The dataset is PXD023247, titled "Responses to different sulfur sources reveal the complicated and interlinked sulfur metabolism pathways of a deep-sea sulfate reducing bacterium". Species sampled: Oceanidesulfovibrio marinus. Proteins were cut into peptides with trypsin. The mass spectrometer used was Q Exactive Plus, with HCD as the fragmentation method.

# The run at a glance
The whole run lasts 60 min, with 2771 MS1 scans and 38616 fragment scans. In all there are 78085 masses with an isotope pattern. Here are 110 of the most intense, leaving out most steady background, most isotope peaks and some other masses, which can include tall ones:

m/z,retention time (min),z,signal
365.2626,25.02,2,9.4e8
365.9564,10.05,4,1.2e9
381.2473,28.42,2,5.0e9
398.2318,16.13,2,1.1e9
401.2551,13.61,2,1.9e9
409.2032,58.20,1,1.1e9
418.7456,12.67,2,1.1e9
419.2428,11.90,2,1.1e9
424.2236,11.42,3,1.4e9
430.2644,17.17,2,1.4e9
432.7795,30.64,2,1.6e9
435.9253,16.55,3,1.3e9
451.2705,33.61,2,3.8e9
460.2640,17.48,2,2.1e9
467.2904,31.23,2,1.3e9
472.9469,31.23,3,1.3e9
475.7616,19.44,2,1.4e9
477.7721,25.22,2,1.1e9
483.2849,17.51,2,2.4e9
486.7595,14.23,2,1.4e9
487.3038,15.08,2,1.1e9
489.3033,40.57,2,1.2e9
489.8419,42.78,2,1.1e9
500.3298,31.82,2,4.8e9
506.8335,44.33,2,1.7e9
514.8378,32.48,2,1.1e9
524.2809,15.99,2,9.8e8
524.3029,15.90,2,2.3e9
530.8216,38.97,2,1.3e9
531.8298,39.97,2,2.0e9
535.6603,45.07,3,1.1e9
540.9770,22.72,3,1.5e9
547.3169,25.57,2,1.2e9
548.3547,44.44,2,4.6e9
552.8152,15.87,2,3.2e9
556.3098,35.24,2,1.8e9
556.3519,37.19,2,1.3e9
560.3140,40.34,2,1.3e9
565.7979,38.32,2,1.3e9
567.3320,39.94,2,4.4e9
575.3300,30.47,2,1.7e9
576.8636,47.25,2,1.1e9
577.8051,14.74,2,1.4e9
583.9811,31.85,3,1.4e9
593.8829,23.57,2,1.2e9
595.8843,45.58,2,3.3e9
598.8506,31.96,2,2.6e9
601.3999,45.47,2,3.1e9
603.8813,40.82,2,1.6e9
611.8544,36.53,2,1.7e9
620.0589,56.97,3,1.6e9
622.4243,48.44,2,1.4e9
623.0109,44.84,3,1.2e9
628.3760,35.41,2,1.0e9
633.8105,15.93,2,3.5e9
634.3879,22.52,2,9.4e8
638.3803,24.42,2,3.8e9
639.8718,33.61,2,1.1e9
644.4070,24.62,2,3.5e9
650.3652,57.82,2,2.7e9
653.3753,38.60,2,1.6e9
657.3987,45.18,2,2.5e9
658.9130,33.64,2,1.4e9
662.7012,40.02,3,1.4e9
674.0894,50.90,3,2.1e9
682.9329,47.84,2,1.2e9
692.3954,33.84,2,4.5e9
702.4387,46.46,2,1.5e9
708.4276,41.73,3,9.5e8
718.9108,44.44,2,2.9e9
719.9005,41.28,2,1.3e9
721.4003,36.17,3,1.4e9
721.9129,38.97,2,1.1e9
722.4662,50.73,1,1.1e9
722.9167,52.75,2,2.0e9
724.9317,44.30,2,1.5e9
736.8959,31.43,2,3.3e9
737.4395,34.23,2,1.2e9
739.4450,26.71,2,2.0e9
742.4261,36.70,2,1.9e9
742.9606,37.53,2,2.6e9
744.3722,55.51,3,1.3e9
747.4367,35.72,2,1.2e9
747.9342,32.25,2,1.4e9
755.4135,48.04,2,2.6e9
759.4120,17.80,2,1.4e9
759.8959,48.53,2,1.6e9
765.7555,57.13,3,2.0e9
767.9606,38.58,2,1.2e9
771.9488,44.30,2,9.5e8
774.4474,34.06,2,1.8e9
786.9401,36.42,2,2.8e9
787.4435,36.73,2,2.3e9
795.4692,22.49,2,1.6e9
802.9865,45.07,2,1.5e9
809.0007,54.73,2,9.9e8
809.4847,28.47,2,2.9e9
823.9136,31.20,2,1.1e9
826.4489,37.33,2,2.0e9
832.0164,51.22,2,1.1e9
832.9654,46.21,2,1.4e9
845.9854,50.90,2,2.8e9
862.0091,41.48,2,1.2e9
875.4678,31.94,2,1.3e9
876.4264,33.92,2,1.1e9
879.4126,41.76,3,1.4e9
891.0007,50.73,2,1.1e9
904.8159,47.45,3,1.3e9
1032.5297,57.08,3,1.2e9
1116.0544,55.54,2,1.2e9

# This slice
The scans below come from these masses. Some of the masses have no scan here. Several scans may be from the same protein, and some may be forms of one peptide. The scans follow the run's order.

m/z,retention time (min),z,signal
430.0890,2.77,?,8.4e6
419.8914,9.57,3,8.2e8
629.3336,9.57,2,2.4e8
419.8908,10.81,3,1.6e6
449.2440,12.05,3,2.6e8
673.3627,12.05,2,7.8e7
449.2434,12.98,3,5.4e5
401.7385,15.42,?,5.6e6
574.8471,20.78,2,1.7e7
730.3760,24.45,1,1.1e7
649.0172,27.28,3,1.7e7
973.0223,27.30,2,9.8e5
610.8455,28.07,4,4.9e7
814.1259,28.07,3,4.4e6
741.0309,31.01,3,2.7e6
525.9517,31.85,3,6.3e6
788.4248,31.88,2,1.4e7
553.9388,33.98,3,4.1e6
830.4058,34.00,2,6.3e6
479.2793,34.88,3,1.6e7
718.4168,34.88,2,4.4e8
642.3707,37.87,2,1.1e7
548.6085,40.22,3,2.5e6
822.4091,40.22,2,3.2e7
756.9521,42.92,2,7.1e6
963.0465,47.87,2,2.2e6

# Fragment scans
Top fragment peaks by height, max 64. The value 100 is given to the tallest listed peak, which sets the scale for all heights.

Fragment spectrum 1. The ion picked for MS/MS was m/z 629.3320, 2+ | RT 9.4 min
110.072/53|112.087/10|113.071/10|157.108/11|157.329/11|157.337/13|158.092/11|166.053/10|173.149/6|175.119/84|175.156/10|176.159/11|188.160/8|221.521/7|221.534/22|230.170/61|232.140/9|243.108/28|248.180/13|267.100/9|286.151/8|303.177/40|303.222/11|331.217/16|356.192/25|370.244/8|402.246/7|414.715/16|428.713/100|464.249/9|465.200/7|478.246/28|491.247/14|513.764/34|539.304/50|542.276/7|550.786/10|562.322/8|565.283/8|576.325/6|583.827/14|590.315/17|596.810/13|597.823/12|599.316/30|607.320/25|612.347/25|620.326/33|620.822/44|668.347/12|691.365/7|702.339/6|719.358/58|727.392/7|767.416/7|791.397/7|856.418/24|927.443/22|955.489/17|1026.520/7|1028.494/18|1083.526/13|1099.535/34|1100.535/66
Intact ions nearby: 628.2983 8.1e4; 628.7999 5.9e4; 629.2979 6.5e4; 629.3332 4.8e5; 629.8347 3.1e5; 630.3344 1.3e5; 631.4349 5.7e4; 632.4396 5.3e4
Interpreted peaks: 110.072 = Imm-H, 112.087 = Imm-R-NH3, 157.108 = y1-H2O, 158.092 = y1-NH3, 175.119 = y1, 230.170 = intact tag, 232.140 = y2, 286.151 = y3-NH3, 303.177 = y3, 303.222 = a1, 331.217 = b1, 402.246 = y4, 428.713 = b5^2, 478.246 = b6^2, 491.247 = b2, 513.764 = b7^2, 539.304 = y5, 542.276 = b8^2, 562.322 = a3, 590.315 = b3, 620.326 = p-H2O^2, 620.822 = p-NH3^2, 668.347 = y6, 691.365 = a4, 719.358 = b4, 767.416 = y7, 856.418 = b5, 927.443 = y8, 955.489 = b6, 1026.520 = b7
Assignment: (tmt)-TC(cam)VEHVAGR (confidence 99%)
From: 4-hydroxy-tetrahydrodipicolinate synthase (dapA, A0A6P1ZDE2)

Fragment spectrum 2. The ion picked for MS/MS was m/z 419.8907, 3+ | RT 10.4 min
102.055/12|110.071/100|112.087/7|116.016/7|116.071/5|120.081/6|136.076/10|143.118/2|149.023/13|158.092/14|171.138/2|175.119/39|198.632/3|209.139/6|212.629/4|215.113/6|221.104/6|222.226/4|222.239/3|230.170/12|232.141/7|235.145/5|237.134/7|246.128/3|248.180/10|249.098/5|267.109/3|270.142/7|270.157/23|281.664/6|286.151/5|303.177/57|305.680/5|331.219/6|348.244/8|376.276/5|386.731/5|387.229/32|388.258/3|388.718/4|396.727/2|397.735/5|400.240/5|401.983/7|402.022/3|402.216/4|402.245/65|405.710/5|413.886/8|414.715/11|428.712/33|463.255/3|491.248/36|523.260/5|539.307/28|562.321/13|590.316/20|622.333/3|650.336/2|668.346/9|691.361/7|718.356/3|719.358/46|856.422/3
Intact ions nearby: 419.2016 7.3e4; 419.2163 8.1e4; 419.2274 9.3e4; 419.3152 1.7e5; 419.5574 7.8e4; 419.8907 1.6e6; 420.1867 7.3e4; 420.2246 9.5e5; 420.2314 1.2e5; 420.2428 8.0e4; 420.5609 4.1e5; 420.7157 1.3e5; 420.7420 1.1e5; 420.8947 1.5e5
Same neutral mass as scan 1, in a different charge state. The peaks in common include scan 1's b5, b5^2, y1, y2, y3, y4, y5 and y6.
Interpreted peaks: 102.055 = Imm-E, 110.071 = Imm-H, 112.087 = Imm-R-NH3, 158.092 = y1-NH3, 175.119 = y1, 209.139 = int HV-CO, 215.113 = y2-NH3, 230.170 = intact tag, 232.141 = y2, 237.134 = int HV, 249.098 = int EH-H2O, 267.109 = int EH, 270.157 = y5^2, 286.151 = y3-NH3, 303.177 = y3, 331.219 = b1, 402.245 = y4, 413.886 = p-H2O^3, 428.712 = b5^2, 463.255 = a2, 491.248 = b2, 539.307 = y5, 562.321 = a3, 590.316 = b3, 650.336 = y6-H2O, 668.346 = y6, 691.361 = a4, 719.358 = b4, 856.422 = b5
Assignment: (tmt)-TC(cam)VEHVAGR (confidence 99%)
From: 4-hydroxy-tetrahydrodipicolinate synthase (dapA, A0A6P1ZDE2)

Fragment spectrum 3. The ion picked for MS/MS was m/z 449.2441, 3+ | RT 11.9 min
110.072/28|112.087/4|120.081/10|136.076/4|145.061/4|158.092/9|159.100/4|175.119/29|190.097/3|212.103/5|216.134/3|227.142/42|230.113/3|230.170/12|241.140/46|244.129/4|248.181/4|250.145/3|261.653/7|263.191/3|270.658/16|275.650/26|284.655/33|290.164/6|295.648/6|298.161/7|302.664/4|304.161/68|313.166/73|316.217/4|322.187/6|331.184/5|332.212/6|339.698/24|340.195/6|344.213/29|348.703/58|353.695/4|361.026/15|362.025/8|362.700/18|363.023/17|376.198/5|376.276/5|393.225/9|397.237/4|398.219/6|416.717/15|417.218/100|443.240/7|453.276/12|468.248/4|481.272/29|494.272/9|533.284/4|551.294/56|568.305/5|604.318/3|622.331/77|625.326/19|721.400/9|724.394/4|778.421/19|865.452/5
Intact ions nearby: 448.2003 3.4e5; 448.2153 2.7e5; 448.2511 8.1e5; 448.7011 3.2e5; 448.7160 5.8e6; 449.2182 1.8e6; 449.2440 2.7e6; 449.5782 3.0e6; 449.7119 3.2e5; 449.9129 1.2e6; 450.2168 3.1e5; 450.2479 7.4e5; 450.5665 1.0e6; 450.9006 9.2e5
Interpreted peaks: 110.072 = Imm-H, 112.087 = Imm-R-NH3, 120.081 = Imm-F, 145.061 = int SG, 158.092 = y1-NH3, 175.119 = y1, 212.103 = int AGT-H2O, 230.113 = int AGT, 230.170 = intact tag, 241.140 = b2^2, 244.129 = int SGV, 275.650 = b3-H2O^2, 284.655 = b3^2, 302.664 = y6-H2O^2, 304.161 = b4-H2O^2, 313.166 = b4^2, 316.217 = a1, 322.187 = y2, 344.213 = b1, 353.695 = b5-H2O^2, 362.700 = b5^2, 376.198 = y3-NH3, 393.225 = y3, 398.219 = b6^2, 443.240 = p-H2O^3, 453.276 = a2, 468.248 = b8-H2O^2, 481.272 = b2, 494.272 = y4, 533.284 = y5-H2O, 551.294 = y5, 568.305 = b3, 604.318 = y6-H2O, 622.331 = y6, 625.326 = b4, 721.400 = y7, 724.394 = b5, 778.421 = y8, 865.452 = y9
Assignment: (tmt)-NHSGVAGTAFR (confidence 99%)
From: Aspartokinase (DQK91_06760, A0A6P1ZIJ9)

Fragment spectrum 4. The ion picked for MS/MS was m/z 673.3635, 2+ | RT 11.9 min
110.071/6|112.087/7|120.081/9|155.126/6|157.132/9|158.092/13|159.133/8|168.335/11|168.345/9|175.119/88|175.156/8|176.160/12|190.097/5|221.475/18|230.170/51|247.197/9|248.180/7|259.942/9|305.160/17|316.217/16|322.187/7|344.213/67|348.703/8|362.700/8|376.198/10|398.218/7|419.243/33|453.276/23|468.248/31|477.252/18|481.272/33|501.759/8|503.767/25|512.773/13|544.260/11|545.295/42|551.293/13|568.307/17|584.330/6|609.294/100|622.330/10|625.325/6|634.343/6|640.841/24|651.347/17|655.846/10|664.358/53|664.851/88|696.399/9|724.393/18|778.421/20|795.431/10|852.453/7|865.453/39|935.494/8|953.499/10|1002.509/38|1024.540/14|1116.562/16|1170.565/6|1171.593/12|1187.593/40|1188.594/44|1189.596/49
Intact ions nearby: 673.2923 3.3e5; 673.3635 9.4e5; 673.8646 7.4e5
The same neutral mass as scan 3, in a different charge state and at about the same time. Shared peaks include that scan's b5^2, b6^2, y1, y2, y5, y6, y8 and y9.
Interpreted peaks: 110.071 = Imm-H, 112.087 = Imm-R-NH3, 120.081 = Imm-F, 158.092 = y1-NH3, 175.119 = y1, 230.170 = intact tag, 305.160 = y2-NH3, 316.217 = a1, 322.187 = y2, 344.213 = b1, 362.700 = b5^2, 376.198 = y3-NH3, 398.218 = b6^2, 453.276 = a2, 468.248 = b8-H2O^2, 477.252 = b8^2, 481.272 = b2, 501.759 = y10^2, 503.767 = b9-H2O^2, 512.773 = b9^2, 551.293 = y5, 568.307 = b3, 622.330 = y6, 625.325 = b4, 664.358 = p-H2O^2, 664.851 = p-NH3^2, 696.399 = a5, 724.393 = b5, 778.421 = y8, 795.431 = b6, 852.453 = b7, 865.453 = y9, 935.494 = b8-H2O, 953.499 = b8, 1002.509 = y10, 1024.540 = b9
Assignment: (tmt)-NHSGVAGTAFR (confidence 99%)
From: Aspartokinase (DQK91_06760, A0A6P1ZIJ9)

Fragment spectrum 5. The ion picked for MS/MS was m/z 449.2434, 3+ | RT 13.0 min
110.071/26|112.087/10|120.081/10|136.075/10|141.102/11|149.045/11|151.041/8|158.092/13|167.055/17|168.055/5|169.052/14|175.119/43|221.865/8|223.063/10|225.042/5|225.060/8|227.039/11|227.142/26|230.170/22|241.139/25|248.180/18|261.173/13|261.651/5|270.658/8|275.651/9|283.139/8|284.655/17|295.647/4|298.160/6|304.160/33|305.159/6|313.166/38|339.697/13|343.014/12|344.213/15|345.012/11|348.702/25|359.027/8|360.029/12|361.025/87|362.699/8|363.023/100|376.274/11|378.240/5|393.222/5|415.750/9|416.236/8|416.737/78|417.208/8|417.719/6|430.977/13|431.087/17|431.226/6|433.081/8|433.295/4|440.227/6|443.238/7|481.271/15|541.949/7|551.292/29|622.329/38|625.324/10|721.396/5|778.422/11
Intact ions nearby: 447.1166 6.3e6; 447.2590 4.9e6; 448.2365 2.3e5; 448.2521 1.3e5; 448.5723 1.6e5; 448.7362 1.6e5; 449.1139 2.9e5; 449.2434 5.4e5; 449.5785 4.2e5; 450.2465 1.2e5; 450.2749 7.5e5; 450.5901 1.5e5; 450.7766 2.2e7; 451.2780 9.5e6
Same precursor as scan 3. Recurring here: scan 3's b4^2, b5^2, y1, y3, y5, y6, y7 and y8.
Interpreted peaks: 110.071 = Imm-H, 112.087 = Imm-R-NH3, 120.081 = Imm-F, 158.092 = y1-NH3, 175.119 = y1, 230.170 = intact tag, 241.139 = b2^2, 275.651 = b3-H2O^2, 284.655 = b3^2, 304.160 = b4-H2O^2, 305.159 = y2-NH3, 313.166 = b4^2, 344.213 = b1, 362.699 = b5^2, 393.222 = y3, 443.238 = p-H2O^3, 481.271 = b2, 551.292 = y5, 622.329 = y6, 625.324 = b4, 721.396 = y7, 778.422 = y8
Assignment: (tmt)-NHSGVAGTAFR (confidence 99%)
From: Aspartokinase (DQK91_06760, A0A6P1ZIJ9)

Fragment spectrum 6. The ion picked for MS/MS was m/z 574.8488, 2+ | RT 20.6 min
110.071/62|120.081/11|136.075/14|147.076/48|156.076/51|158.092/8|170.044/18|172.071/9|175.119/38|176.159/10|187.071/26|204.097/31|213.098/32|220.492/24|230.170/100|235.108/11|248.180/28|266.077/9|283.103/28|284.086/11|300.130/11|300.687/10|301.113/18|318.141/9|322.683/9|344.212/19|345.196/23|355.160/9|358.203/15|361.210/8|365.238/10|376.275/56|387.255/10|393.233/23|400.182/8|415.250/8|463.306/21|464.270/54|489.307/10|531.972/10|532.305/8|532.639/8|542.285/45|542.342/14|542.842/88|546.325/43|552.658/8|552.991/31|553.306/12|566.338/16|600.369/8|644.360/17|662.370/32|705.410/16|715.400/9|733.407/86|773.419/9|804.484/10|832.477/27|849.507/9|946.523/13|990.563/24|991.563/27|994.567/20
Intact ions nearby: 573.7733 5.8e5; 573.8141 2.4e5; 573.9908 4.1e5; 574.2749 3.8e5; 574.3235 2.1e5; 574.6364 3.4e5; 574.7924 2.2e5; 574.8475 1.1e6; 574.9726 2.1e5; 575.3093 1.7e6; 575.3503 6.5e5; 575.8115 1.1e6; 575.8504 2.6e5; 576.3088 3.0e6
Interpreted peaks: 230.170 = intact tag, 344.212 = b1, 376.275 = y1, 387.255 = a2, 415.250 = b2, 566.338 = p-NH3^2, 773.419 = b6
Assignment: (tmt)-NAMGAVK(tmt) (confidence 90%)
From: L-serine dehydratase (E8L03_00365, A0ABX6NAT9)

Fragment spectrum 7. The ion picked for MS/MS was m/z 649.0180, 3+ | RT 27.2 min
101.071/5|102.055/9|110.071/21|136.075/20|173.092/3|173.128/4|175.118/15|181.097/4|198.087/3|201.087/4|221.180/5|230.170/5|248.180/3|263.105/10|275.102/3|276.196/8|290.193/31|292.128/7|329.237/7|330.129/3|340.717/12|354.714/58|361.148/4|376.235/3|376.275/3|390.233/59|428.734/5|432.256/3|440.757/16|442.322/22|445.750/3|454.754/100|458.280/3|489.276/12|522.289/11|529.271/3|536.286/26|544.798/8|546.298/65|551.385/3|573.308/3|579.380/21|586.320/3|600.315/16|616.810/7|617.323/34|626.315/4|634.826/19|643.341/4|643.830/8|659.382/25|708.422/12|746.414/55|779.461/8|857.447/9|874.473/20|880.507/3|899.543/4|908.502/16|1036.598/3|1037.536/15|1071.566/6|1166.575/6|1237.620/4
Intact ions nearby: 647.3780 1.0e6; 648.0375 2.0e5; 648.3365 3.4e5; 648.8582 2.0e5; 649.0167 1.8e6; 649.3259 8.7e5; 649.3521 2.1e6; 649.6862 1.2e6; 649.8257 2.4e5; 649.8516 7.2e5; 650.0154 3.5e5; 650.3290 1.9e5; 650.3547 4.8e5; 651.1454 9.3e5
Interpreted peaks: 101.071 = Imm-Q, 102.055 = Imm-E, 110.071 = Imm-H, 136.075 = Imm-Y, 173.092 = int EA-CO, 175.118 = y1, 201.087 = int EA, 230.170 = intact tag, 290.193 = b3^2, 292.128 = int YQ, 329.237 = b1, 330.129 = int EAE, 354.714 = b4^2, 390.233 = b5^2, 428.734 = y9-H2O^2, 432.256 = y4, 442.322 = b2, 445.750 = b6-H2O^2, 454.754 = b6^2, 489.276 = y5, 529.271 = y6-NH3, 536.286 = b7^2, 546.298 = y6, 551.385 = a3, 579.380 = b3, 600.315 = b8^2, 634.826 = b9-H2O^2, 643.341 = p-NH3^3, 643.830 = b9^2, 659.382 = y7, 708.422 = b4, 746.414 = y8, 779.461 = b5, 857.447 = y9-NH3, 874.473 = y9, 880.507 = a6, 908.502 = b6, 1037.536 = y10, 1071.566 = b7, 1166.575 = y11, 1237.620 = y12
Assignment: (tmt)-VLHEAEYQSIGGGSIR (confidence 99%)
From: L-serine dehydratase (E8L03_00365, A0ABX6NAT9)

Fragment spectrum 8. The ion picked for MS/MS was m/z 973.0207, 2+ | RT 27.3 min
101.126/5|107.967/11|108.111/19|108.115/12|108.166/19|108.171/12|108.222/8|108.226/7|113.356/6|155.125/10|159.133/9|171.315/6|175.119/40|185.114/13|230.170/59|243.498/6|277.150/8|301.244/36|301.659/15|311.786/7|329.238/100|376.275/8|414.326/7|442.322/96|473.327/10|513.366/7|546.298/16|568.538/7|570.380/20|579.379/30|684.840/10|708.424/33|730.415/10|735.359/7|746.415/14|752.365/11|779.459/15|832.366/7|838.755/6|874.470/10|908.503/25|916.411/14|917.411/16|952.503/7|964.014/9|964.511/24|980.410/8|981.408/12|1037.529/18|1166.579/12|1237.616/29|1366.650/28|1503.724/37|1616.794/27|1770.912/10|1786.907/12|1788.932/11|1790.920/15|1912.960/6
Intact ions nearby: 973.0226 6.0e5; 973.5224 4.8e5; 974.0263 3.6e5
Same neutral mass as scan 7, at another charge and at about the same time. Shared peaks include scan 7's b6, y1, y6, y8, y9, y10, y11 and y12.
Interpreted peaks: 175.119 = y1, 230.170 = intact tag, 301.244 = a1, 329.238 = b1, 414.326 = a2, 442.322 = b2, 546.298 = y6, 579.379 = b3, 708.424 = b4, 746.415 = y8, 752.365 = y14^2, 779.459 = b5, 874.470 = y9, 908.503 = b6, 964.014 = p-H2O^2, 964.511 = p-NH3^2, 1037.529 = y10, 1166.579 = y11, 1237.616 = y12, 1366.650 = y13, 1503.724 = y14, 1616.794 = y15, 1770.912 = b15
Assignment: (tmt)-VLHEAEYQSIGGGSIR (confidence 99%)
From: L-serine dehydratase (E8L03_00365, A0ABX6NAT9)

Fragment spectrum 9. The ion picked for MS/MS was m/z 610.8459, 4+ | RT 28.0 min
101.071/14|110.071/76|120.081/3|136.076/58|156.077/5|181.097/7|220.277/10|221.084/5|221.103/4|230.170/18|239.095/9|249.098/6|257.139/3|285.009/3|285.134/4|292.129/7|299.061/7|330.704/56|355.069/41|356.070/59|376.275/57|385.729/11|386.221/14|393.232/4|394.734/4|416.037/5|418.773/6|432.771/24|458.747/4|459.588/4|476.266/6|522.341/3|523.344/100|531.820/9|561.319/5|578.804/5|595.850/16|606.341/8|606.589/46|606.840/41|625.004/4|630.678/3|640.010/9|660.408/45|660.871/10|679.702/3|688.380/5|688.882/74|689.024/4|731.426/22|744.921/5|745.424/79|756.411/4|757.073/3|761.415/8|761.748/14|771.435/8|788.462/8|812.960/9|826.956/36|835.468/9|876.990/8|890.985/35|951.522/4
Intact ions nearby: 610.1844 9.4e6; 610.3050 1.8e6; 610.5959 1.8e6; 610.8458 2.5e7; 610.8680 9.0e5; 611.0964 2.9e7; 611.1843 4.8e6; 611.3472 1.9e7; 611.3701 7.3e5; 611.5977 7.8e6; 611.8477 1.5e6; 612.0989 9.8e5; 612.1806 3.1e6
Interpreted peaks: 101.071 = Imm-Q, 110.071 = Imm-H, 120.081 = Imm-F, 136.076 = Imm-Y, 230.170 = intact tag, 257.139 = int HF-CO, 285.134 = int HF, 292.129 = int YQ, 330.704 = y3^2, 376.275 = y1, 386.221 = y4-NH3^2, 393.232 = b1, 394.734 = y4^2, 432.771 = b3^2, 476.266 = y5^2, 523.344 = y2, 531.820 = b5^2, 561.319 = y7^2, 595.850 = b6^2, 606.341 = p-H2O^4, 606.589 = p-NH3^4, 606.840 = p-NH3^4 isotope, 640.010 = b12^3, 660.408 = y3, 688.882 = b8^2, 745.424 = b9^2, 771.435 = y4-NH3, 788.462 = y4, 826.956 = b10^2, 890.985 = b11^2, 951.522 = y5
Assignment: (tmt)-YNK(tmt)PTQEGLYQHFK(tmt) (confidence 99%)
From: 4-hydroxy-tetrahydrodipicolinate synthase (dapA, A0A6P1ZDE2)

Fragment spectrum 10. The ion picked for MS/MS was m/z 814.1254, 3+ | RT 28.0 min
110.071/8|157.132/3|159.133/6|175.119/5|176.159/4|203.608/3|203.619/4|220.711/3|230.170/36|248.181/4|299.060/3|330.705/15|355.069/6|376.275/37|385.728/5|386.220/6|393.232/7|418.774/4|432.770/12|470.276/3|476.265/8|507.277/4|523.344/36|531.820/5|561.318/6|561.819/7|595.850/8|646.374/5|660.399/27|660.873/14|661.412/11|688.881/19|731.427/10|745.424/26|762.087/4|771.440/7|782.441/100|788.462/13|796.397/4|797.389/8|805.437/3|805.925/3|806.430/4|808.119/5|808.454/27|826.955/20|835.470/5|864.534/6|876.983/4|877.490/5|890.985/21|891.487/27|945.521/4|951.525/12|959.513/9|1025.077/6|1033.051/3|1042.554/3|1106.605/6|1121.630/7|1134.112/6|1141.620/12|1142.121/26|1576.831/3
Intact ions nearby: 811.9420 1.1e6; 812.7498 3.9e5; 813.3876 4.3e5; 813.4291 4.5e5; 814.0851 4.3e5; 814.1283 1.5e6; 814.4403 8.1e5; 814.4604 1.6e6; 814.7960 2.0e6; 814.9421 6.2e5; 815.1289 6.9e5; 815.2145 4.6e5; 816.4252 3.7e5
Same neutral mass as scan 9, in a different charge state and at about the same time. Recurring here: scan 9's y1, y2, y3, y3^2, y4, y5, y5^2 and y7^2.
Interpreted peaks: 110.071 = Imm-H, 230.170 = intact tag, 330.705 = y3^2, 376.275 = y1, 386.220 = y4-NH3^2, 393.232 = b1, 432.770 = b3^2, 476.265 = y5^2, 507.277 = b2, 523.344 = y2, 531.820 = b5^2, 561.318 = y7^2, 561.819 = y7^2 isotope, 595.850 = b6^2, 660.399 = y3, 688.881 = b8^2, 745.424 = b9^2, 771.440 = y4-NH3, 788.462 = y4, 808.119 = p-H2O^3, 808.454 = p-NH3^3, 826.955 = b10^2, 864.534 = b3, 890.985 = b11^2, 891.487 = b11^2 isotope, 951.525 = y5, 959.513 = b12^2, 1033.051 = b13^2, 1121.630 = y7, 1576.831 = y11
Assignment: (tmt)-YNK(tmt)PTQEGLYQHFK(tmt) (confidence 99%)
From: 4-hydroxy-tetrahydrodipicolinate synthase (dapA, A0A6P1ZDE2)

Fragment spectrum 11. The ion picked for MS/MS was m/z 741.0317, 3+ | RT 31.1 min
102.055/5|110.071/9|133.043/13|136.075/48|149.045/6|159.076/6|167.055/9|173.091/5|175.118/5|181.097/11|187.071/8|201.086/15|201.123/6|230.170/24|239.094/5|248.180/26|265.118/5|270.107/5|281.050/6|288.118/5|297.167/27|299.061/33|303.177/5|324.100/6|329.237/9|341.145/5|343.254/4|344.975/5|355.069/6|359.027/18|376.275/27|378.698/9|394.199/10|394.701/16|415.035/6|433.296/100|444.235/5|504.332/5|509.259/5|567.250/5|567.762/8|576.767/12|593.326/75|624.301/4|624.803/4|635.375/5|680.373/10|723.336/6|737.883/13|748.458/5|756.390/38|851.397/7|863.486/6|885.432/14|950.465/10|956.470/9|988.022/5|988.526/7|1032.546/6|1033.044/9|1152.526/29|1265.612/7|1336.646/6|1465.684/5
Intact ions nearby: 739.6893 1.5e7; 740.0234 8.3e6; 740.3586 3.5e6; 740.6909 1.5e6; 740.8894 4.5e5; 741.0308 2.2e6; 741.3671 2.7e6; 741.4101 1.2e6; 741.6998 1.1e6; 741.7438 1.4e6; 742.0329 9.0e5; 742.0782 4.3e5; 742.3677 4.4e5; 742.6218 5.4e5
Interpreted peaks: 102.055 = Imm-E, 110.071 = Imm-H, 133.043 = Imm-C(cam), 136.075 = Imm-Y, 159.076 = a2, 173.091 = int AT, 187.071 = b2, 201.086 = int AE, 230.170 = intact tag, 270.107 = b3-H2O, 288.118 = b3, 297.167 = y3^2, 324.100 = int YC(cam), 341.145 = b4-H2O, 376.275 = y1, 378.698 = y4^2, 433.296 = y2, 567.762 = b11-H2O^2, 576.767 = b11^2, 593.326 = y3, 624.301 = b12-H2O^2, 624.803 = b12-H2O^2 isotope, 723.336 = b7, 756.390 = y4, 851.397 = b8, 885.432 = y5, 950.465 = b9, 956.470 = y6, 1152.526 = b11, 1265.612 = b12, 1336.646 = b13, 1465.684 = b14
Assignment: DATANLHQVSDIAEYC(cam)GK(tmt) (confidence 99%)
From: 4-hydroxy-tetrahydrodipicolinate synthase (dapA, A0A6P1ZDE2)

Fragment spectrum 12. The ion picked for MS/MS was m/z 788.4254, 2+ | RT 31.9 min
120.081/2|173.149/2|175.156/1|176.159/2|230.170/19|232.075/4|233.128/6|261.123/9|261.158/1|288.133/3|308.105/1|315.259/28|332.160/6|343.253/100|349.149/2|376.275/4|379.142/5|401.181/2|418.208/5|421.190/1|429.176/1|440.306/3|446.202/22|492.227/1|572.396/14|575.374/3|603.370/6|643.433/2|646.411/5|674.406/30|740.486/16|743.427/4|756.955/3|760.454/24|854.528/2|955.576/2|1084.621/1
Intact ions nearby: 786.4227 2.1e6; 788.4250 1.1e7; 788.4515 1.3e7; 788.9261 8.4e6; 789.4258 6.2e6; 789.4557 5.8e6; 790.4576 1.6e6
Interpreted peaks: 120.081 = Imm-F, 230.170 = intact tag, 232.075 = b2, 376.275 = y1, 379.142 = b3, 492.227 = b4, 572.396 = y3, 643.433 = y4, 740.486 = y5, 854.528 = y6, 955.576 = y7, 1084.621 = y8
Assignment: AC(cam)FLETNPAPVK(tmt) (confidence 99%)
From: 4-hydroxy-tetrahydrodipicolinate synthase (dapA, A0A6P1ZDE2)

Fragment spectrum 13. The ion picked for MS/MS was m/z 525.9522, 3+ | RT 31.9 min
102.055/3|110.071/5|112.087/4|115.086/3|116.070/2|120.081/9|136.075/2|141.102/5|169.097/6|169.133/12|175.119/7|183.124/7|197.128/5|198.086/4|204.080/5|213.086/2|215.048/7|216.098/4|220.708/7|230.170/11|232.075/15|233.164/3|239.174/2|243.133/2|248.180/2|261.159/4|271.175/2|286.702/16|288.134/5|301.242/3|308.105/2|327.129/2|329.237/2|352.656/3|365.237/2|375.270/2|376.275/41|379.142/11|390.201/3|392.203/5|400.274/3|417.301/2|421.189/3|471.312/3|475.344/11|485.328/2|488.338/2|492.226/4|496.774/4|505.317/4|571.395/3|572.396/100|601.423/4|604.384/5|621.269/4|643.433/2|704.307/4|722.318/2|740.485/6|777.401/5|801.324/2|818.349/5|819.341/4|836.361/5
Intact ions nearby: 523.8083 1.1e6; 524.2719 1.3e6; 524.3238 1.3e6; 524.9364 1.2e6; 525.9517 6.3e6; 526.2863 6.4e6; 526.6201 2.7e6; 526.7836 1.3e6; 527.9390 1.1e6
The same neutral mass as scan 12, in a different charge state and at about the same time. Shared peaks include scan 12's b2, b3, b4, y1, y3, y4 and y5.
Interpreted peaks: 102.055 = Imm-E, 120.081 = Imm-F, 141.102 = int PA-CO, 169.097 = int PA, 169.133 = int PV-CO, 197.128 = int PV, 198.086 = int TN-H2O, 204.080 = a2, 216.098 = int TN, 230.170 = intact tag, 232.075 = b2, 233.164 = int FL-CO, 243.133 = int LE, 261.159 = int FL, 286.702 = y3^2, 308.105 = int C(cam)F, 376.275 = y1, 379.142 = b3, 390.201 = int FLE, 421.189 = int C(cam)FL, 475.344 = y2, 492.226 = b4, 572.396 = y3, 621.269 = b5, 643.433 = y4, 704.307 = b6-H2O, 722.318 = b6, 740.485 = y5, 818.349 = b7-H2O, 819.341 = b7-NH3, 836.361 = b7
Assignment: AC(cam)FLETNPAPVK(tmt) (confidence 99%)
From: 4-hydroxy-tetrahydrodipicolinate synthase (dapA, A0A6P1ZDE2)

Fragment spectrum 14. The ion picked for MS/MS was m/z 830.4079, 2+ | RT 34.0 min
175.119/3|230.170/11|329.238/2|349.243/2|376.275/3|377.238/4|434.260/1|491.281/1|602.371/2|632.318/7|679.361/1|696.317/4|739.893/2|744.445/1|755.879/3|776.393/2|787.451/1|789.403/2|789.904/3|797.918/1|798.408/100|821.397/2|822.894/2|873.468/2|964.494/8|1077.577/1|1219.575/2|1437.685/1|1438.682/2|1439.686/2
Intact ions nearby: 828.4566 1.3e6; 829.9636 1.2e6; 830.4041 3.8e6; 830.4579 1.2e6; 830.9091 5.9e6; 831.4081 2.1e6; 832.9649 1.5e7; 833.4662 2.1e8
Interpreted peaks: 175.119 = y1, 230.170 = intact tag, 349.243 = a1, 377.238 = b1, 434.260 = b2, 491.281 = b3, 632.318 = y5-CH4SO, 679.361 = b5, 696.317 = y5, 798.408 = p-CH4SO^2, 821.397 = p-H2O^2, 964.494 = b8, 1077.577 = b9, 1219.575 = y12-CH4SO
Assignment: (tmt)-FGGTSVADLTC(cam)M(ox)R (confidence 99%)
From: Aspartokinase (DQK91_06760, A0A6P1ZIJ9)

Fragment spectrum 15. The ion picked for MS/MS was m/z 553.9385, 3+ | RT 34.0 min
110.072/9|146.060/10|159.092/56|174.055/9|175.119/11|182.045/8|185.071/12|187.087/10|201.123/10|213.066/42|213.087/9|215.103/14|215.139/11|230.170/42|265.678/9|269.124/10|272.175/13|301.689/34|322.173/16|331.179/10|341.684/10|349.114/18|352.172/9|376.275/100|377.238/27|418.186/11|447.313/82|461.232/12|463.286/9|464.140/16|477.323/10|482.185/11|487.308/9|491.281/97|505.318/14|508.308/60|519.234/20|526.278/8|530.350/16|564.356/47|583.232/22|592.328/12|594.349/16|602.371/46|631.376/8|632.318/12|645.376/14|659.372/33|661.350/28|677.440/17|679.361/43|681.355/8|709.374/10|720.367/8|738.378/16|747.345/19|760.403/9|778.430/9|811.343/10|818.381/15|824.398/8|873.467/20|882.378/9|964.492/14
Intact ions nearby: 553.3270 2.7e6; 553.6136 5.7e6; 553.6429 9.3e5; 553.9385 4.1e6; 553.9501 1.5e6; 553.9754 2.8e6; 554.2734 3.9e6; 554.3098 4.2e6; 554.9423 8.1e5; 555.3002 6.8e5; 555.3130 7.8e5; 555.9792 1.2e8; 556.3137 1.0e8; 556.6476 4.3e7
Same neutral mass as scan 14, in a different charge state and at about the same time. Shared peaks include scan 14's b1, b3, b5, b8 and y1.
Interpreted peaks: 175.119 = y1, 230.170 = intact tag, 377.238 = b1, 418.186 = y3-CH4SO, 463.286 = a3, 482.185 = y3, 491.281 = b3, 519.234 = y4-CH4SO, 583.232 = y4, 592.328 = b4, 632.318 = y5-CH4SO, 661.350 = b5-H2O, 679.361 = b5, 747.345 = y6-CH4SO, 778.430 = b6, 811.343 = y6, 818.381 = y7-CH4SO, 882.378 = y7, 964.492 = b8
Assignment: (tmt)-FGGTSVADLTC(cam)M(ox)R (confidence 99%)
From: Aspartokinase (DQK91_06760, A0A6P1ZIJ9)

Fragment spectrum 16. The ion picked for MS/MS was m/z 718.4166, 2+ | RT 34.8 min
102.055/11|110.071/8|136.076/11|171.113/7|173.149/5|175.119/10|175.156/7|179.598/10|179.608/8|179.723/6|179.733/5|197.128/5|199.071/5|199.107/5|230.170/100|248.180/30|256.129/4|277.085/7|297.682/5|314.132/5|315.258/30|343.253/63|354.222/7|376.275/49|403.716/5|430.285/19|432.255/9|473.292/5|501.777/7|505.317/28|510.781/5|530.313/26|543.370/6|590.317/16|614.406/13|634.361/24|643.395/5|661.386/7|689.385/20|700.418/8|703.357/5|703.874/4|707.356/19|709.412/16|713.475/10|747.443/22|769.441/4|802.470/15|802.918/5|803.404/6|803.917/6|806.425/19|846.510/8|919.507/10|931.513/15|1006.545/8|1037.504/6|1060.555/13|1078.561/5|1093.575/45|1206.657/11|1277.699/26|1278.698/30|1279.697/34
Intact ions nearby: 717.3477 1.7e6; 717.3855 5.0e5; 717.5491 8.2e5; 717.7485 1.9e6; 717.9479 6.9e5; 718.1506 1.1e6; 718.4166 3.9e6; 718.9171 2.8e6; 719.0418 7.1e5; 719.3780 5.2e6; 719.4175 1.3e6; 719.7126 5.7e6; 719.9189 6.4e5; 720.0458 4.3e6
Interpreted peaks: 102.055 = Imm-E, 230.170 = intact tag, 315.258 = a1, 343.253 = b1, 376.275 = y1, 430.285 = b2, 505.317 = y2, 590.317 = b3, 634.361 = y3, 661.386 = a4, 689.385 = b4, 709.412 = p-H2O^2, 747.443 = y4, 802.470 = b5, 846.510 = y5, 931.513 = b6, 1006.545 = y6, 1060.555 = b7, 1093.575 = y7
Assignment: (tmt)-ISC(cam)VIEEK(tmt) (confidence 99%)
From: Aspartokinase (DQK91_06760, A0A6P1ZIJ9)

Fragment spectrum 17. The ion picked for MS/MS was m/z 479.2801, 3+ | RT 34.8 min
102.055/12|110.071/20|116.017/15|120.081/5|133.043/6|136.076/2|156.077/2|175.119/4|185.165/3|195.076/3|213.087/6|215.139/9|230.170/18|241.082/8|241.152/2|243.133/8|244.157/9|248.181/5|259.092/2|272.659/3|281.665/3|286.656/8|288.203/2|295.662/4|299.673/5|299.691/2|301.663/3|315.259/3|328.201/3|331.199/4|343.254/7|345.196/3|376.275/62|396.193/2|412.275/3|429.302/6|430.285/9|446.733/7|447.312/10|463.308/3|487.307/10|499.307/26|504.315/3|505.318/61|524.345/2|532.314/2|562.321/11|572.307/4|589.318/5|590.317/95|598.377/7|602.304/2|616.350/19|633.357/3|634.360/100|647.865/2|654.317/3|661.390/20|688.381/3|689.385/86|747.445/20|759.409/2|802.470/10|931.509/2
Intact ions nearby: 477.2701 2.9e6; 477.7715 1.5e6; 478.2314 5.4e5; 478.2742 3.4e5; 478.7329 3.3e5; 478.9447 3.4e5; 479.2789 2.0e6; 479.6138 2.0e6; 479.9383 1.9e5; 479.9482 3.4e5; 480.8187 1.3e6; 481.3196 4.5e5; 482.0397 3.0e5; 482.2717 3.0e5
The same neutral mass as scan 16, in a different charge state and at about the same time. Shared peaks include scan 16's b3, b4, b5, b6, y1, y2, y3 and y4.
Interpreted peaks: 102.055 = Imm-E, 133.043 = Imm-C(cam), 215.139 = int IE-CO, 230.170 = intact tag, 241.082 = int EE-H2O, 243.133 = int IE, 244.157 = y2-H2O^2, 259.092 = int EE, 315.259 = a1, 343.254 = b1, 376.275 = y1, 412.275 = b2-H2O, 430.285 = b2, 487.307 = y2-H2O, 505.318 = y2, 562.321 = a3, 572.307 = b3-H2O, 590.317 = b3, 616.350 = y3-H2O, 634.360 = y3, 661.390 = a4, 689.385 = b4, 747.445 = y4, 802.470 = b5, 931.509 = b6
Assignment: (tmt)-ISC(cam)VIEEK(tmt) (confidence 99%)
From: Aspartokinase (DQK91_06760, A0A6P1ZIJ9)

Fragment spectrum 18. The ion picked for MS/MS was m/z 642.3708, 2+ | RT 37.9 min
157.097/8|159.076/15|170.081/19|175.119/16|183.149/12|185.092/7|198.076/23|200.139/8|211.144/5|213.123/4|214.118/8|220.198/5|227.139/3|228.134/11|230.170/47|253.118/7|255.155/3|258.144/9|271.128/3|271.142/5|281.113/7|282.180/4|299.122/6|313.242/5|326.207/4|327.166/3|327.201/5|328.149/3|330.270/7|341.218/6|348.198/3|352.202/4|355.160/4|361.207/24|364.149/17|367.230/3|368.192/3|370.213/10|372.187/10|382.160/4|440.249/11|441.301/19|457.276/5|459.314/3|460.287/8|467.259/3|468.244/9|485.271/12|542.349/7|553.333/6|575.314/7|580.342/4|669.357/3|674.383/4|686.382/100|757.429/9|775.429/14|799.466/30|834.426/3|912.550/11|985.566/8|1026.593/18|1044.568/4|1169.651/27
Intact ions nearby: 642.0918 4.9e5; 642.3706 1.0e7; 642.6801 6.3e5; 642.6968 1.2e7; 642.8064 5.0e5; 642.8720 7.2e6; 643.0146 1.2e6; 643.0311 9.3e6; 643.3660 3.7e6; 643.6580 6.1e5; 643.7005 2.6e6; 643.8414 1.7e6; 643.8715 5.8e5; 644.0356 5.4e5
Interpreted peaks: 159.076 = b2, 175.119 = y1, 258.144 = b3, 271.142 = int GVN, 327.201 = int VNL, 328.149 = int PET, 341.218 = int NLL, 355.160 = b4-NH3, 372.187 = b4, 457.276 = a5, 460.287 = y4, 467.259 = b5-H2O, 468.244 = b5-NH3, 485.271 = b5, 580.342 = b6-H2O, 669.357 = y6-NH3, 686.382 = y6, 799.466 = y7, 912.550 = y8, 1026.593 = y9
Assignment: TGVNLLPETLAR (confidence 99%)
From: 4-hydroxy-tetrahydrodipicolinate synthase (dapA, A0A6P1ZDE2)

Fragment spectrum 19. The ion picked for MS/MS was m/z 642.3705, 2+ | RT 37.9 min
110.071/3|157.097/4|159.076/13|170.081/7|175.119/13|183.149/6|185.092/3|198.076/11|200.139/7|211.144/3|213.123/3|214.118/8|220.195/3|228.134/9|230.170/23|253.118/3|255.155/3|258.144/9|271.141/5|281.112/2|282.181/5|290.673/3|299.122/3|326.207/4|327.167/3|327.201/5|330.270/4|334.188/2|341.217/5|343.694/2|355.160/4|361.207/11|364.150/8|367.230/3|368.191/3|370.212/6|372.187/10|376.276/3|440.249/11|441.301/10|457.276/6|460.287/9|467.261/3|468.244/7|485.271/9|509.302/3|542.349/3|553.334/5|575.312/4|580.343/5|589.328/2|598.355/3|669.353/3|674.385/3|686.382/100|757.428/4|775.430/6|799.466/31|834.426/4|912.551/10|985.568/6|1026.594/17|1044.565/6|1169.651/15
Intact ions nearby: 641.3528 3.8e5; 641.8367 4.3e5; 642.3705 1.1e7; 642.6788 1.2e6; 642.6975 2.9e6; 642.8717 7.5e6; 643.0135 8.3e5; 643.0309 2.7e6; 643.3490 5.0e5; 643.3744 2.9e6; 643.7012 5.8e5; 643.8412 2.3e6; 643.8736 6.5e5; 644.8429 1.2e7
Same precursor as scan 18 and at about the same time. The peaks in common include scan 18's b4, b5, y1, y4, y6, y7, y8 and y9.
Interpreted peaks: 157.097 = int GV, 159.076 = b2, 175.119 = y1, 183.149 = int LP-CO, 200.139 = int NL-CO, 211.144 = int LP, 214.118 = int VN, 228.134 = int NL, 258.144 = b3, 271.141 = int GVN, 327.201 = int VNL, 341.217 = int NLL, 343.694 = y6^2, 355.160 = b4-NH3, 372.187 = b4, 457.276 = a5, 460.287 = y4, 467.261 = b5-H2O, 468.244 = b5-NH3, 485.271 = b5, 580.343 = b6-H2O, 589.328 = y5, 598.355 = b6, 669.353 = y6-NH3, 686.382 = y6, 799.466 = y7, 912.551 = y8, 1026.594 = y9
Assignment: TGVNLLPETLAR (confidence 99%)
From: 4-hydroxy-tetrahydrodipicolinate synthase (dapA, A0A6P1ZDE2)

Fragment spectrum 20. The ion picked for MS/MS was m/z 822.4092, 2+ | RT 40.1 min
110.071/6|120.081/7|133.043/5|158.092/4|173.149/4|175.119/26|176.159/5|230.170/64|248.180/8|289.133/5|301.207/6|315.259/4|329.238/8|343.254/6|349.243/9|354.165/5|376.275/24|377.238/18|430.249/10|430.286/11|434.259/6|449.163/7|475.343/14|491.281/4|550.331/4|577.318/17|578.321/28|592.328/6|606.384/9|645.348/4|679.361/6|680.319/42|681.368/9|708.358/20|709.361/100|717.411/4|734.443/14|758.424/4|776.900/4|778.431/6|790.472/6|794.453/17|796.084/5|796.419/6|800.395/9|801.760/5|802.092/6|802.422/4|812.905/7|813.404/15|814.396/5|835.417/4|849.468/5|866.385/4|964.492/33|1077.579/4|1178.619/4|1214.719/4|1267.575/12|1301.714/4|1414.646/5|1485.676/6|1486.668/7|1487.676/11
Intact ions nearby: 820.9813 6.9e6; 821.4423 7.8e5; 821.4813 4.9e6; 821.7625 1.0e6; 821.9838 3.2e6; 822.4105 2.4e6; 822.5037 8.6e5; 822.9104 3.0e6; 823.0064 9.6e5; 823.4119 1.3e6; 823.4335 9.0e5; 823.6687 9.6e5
Compared with scan 15, this peptide measures about 15.99 Da lighter. Recurring here: that scan's b1, b3, b4, b5, b6, b8 and y1. Moved by the same mass: that scan's y7 to 866.385.
Interpreted peaks: 120.081 = Imm-F, 133.043 = Imm-C(cam), 158.092 = y1-NH3, 175.119 = y1, 230.170 = intact tag, 289.133 = y2-NH3, 349.243 = a1, 377.238 = b1, 434.259 = b2, 449.163 = y3-NH3, 491.281 = b3, 592.328 = b4, 679.361 = b5, 680.319 = y5, 778.431 = b6, 813.404 = p-H2O^2, 849.468 = b7, 866.385 = y7, 964.492 = b8, 1077.579 = b9, 1178.619 = b10, 1267.575 = y12
Assignment: (tmt)-FGGTSVADLTC(cam)MR (confidence 99%)
From: Aspartokinase (DQK91_06760, A0A6P1ZIJ9)

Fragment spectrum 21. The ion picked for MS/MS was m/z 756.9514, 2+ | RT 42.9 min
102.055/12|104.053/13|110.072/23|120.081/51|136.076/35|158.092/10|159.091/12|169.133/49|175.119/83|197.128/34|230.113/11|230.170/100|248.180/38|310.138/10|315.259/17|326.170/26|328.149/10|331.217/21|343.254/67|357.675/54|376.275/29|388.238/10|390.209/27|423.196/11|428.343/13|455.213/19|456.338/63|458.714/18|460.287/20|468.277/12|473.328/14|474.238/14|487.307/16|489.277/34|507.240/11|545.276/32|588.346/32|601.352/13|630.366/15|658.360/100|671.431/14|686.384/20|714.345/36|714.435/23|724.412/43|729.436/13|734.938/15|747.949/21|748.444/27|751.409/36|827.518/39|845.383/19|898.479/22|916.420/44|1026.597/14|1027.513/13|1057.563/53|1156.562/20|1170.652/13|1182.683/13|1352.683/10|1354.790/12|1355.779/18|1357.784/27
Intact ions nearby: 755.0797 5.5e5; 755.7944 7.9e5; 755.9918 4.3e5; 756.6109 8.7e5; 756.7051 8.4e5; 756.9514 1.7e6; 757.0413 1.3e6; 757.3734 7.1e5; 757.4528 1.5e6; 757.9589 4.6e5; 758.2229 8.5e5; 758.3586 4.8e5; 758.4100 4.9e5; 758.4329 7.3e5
Compared with scan 18, the neutral mass is about 229.16 Da heavier. The peaks in common include scan 18's y1, y4, y6 and y9. Shifted by that mass: scan 18's b2 to 388.238, b3 to 487.307, b4 to 601.352, b5 to 714.435.
Interpreted peaks: 102.055 = Imm-E, 158.092 = y1-NH3, 175.119 = y1, 230.170 = intact tag, 331.217 = b1, 388.238 = b2, 460.287 = y4, 487.307 = b3, 601.352 = b4, 686.384 = y6, 714.435 = b5, 747.949 = p-H2O^2, 748.444 = p-NH3^2, 827.518 = b6, 1026.597 = y9, 1182.683 = y11
Assignment: (tmt)-TGVNLLPETLAR (confidence 99%)
From: 4-hydroxy-tetrahydrodipicolinate synthase (dapA, A0A6P1ZDE2)

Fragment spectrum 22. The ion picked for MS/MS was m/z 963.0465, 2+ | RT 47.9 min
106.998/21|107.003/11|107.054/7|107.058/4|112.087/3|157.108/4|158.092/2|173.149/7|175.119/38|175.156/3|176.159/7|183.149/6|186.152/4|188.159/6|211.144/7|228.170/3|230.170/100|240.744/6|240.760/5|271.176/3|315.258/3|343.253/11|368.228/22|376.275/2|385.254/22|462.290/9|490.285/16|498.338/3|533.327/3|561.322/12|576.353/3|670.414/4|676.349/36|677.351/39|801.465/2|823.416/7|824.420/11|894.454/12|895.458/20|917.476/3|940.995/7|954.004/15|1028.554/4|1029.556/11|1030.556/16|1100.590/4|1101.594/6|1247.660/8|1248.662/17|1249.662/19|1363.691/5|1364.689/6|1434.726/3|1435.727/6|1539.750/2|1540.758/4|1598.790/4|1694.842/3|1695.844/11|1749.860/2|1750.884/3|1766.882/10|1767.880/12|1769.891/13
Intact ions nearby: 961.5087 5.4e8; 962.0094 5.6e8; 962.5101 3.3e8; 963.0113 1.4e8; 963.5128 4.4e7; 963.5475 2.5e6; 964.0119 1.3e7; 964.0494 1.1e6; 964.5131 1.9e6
Interpreted peaks: -
Assignment: unknown

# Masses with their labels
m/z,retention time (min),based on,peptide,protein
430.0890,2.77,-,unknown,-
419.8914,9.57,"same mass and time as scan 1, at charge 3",(tmt)-TC(cam)VEHVAGR,dapA
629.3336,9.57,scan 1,(tmt)-TC(cam)VEHVAGR,dapA
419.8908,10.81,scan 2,(tmt)-TC(cam)VEHVAGR,dapA
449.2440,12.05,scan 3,(tmt)-NHSGVAGTAFR,Aspartokinase (A0A6P1ZIJ9)
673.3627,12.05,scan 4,(tmt)-NHSGVAGTAFR,Aspartokinase (A0A6P1ZIJ9)
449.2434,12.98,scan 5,(tmt)-NHSGVAGTAFR,Aspartokinase (A0A6P1ZIJ9)
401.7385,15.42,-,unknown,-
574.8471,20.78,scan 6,(tmt)-NAMGAVK(tmt),L-serine dehydratase (A0ABX6NAT9)
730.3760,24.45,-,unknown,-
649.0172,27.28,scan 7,(tmt)-VLHEAEYQSIGGGSIR,L-serine dehydratase (A0ABX6NAT9)
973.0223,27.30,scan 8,(tmt)-VLHEAEYQSIGGGSIR,L-serine dehydratase (A0ABX6NAT9)
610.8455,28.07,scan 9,(tmt)-YNK(tmt)PTQEGLYQHFK(tmt),dapA
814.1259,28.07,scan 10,(tmt)-YNK(tmt)PTQEGLYQHFK(tmt),dapA
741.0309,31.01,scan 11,DATANLHQVSDIAEYC(cam)GK(tmt),dapA
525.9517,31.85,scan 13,AC(cam)FLETNPAPVK(tmt),dapA
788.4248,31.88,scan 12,AC(cam)FLETNPAPVK(tmt),dapA
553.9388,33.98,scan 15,(tmt)-FGGTSVADLTC(cam)M(ox)R,Aspartokinase (A0A6P1ZIJ9)
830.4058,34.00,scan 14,(tmt)-FGGTSVADLTC(cam)M(ox)R,Aspartokinase (A0A6P1ZIJ9)
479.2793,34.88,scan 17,(tmt)-ISC(cam)VIEEK(tmt),Aspartokinase (A0A6P1ZIJ9)
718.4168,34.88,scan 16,(tmt)-ISC(cam)VIEEK(tmt),Aspartokinase (A0A6P1ZIJ9)
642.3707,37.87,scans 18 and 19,TGVNLLPETLAR,dapA
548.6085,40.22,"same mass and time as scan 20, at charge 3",(tmt)-FGGTSVADLTC(cam)MR,Aspartokinase (A0A6P1ZIJ9)
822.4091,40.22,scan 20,(tmt)-FGGTSVADLTC(cam)MR,Aspartokinase (A0A6P1ZIJ9)
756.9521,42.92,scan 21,(tmt)-TGVNLLPETLAR,dapA
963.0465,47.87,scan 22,unknown,-

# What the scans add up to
- Scans 1, 2, 9, 10, 11, 12, 13, 18, 19 and 21: 5 peptides of 4-hydroxy-tetrahydrodipicolinate synthase (dapA, A0A6P1ZDE2). These scans cover residues 62-70, 107-120, 139-150, 163-180 and 243-254 of its 292 residues.
- Scans 3, 4, 5, 14, 15, 16, 17 and 20: 3 peptides of Aspartokinase (DQK91_06760, A0A6P1ZIJ9). These scans cover residues 8-20, 351-361 and 380-387 of its 409 residues.
- Scans 6, 7 and 8: 2 peptides of L-serine dehydratase (E8L03_00365, A0ABX6NAT9). These scans cover residues 143-158 and 398-404 of its 457 residues.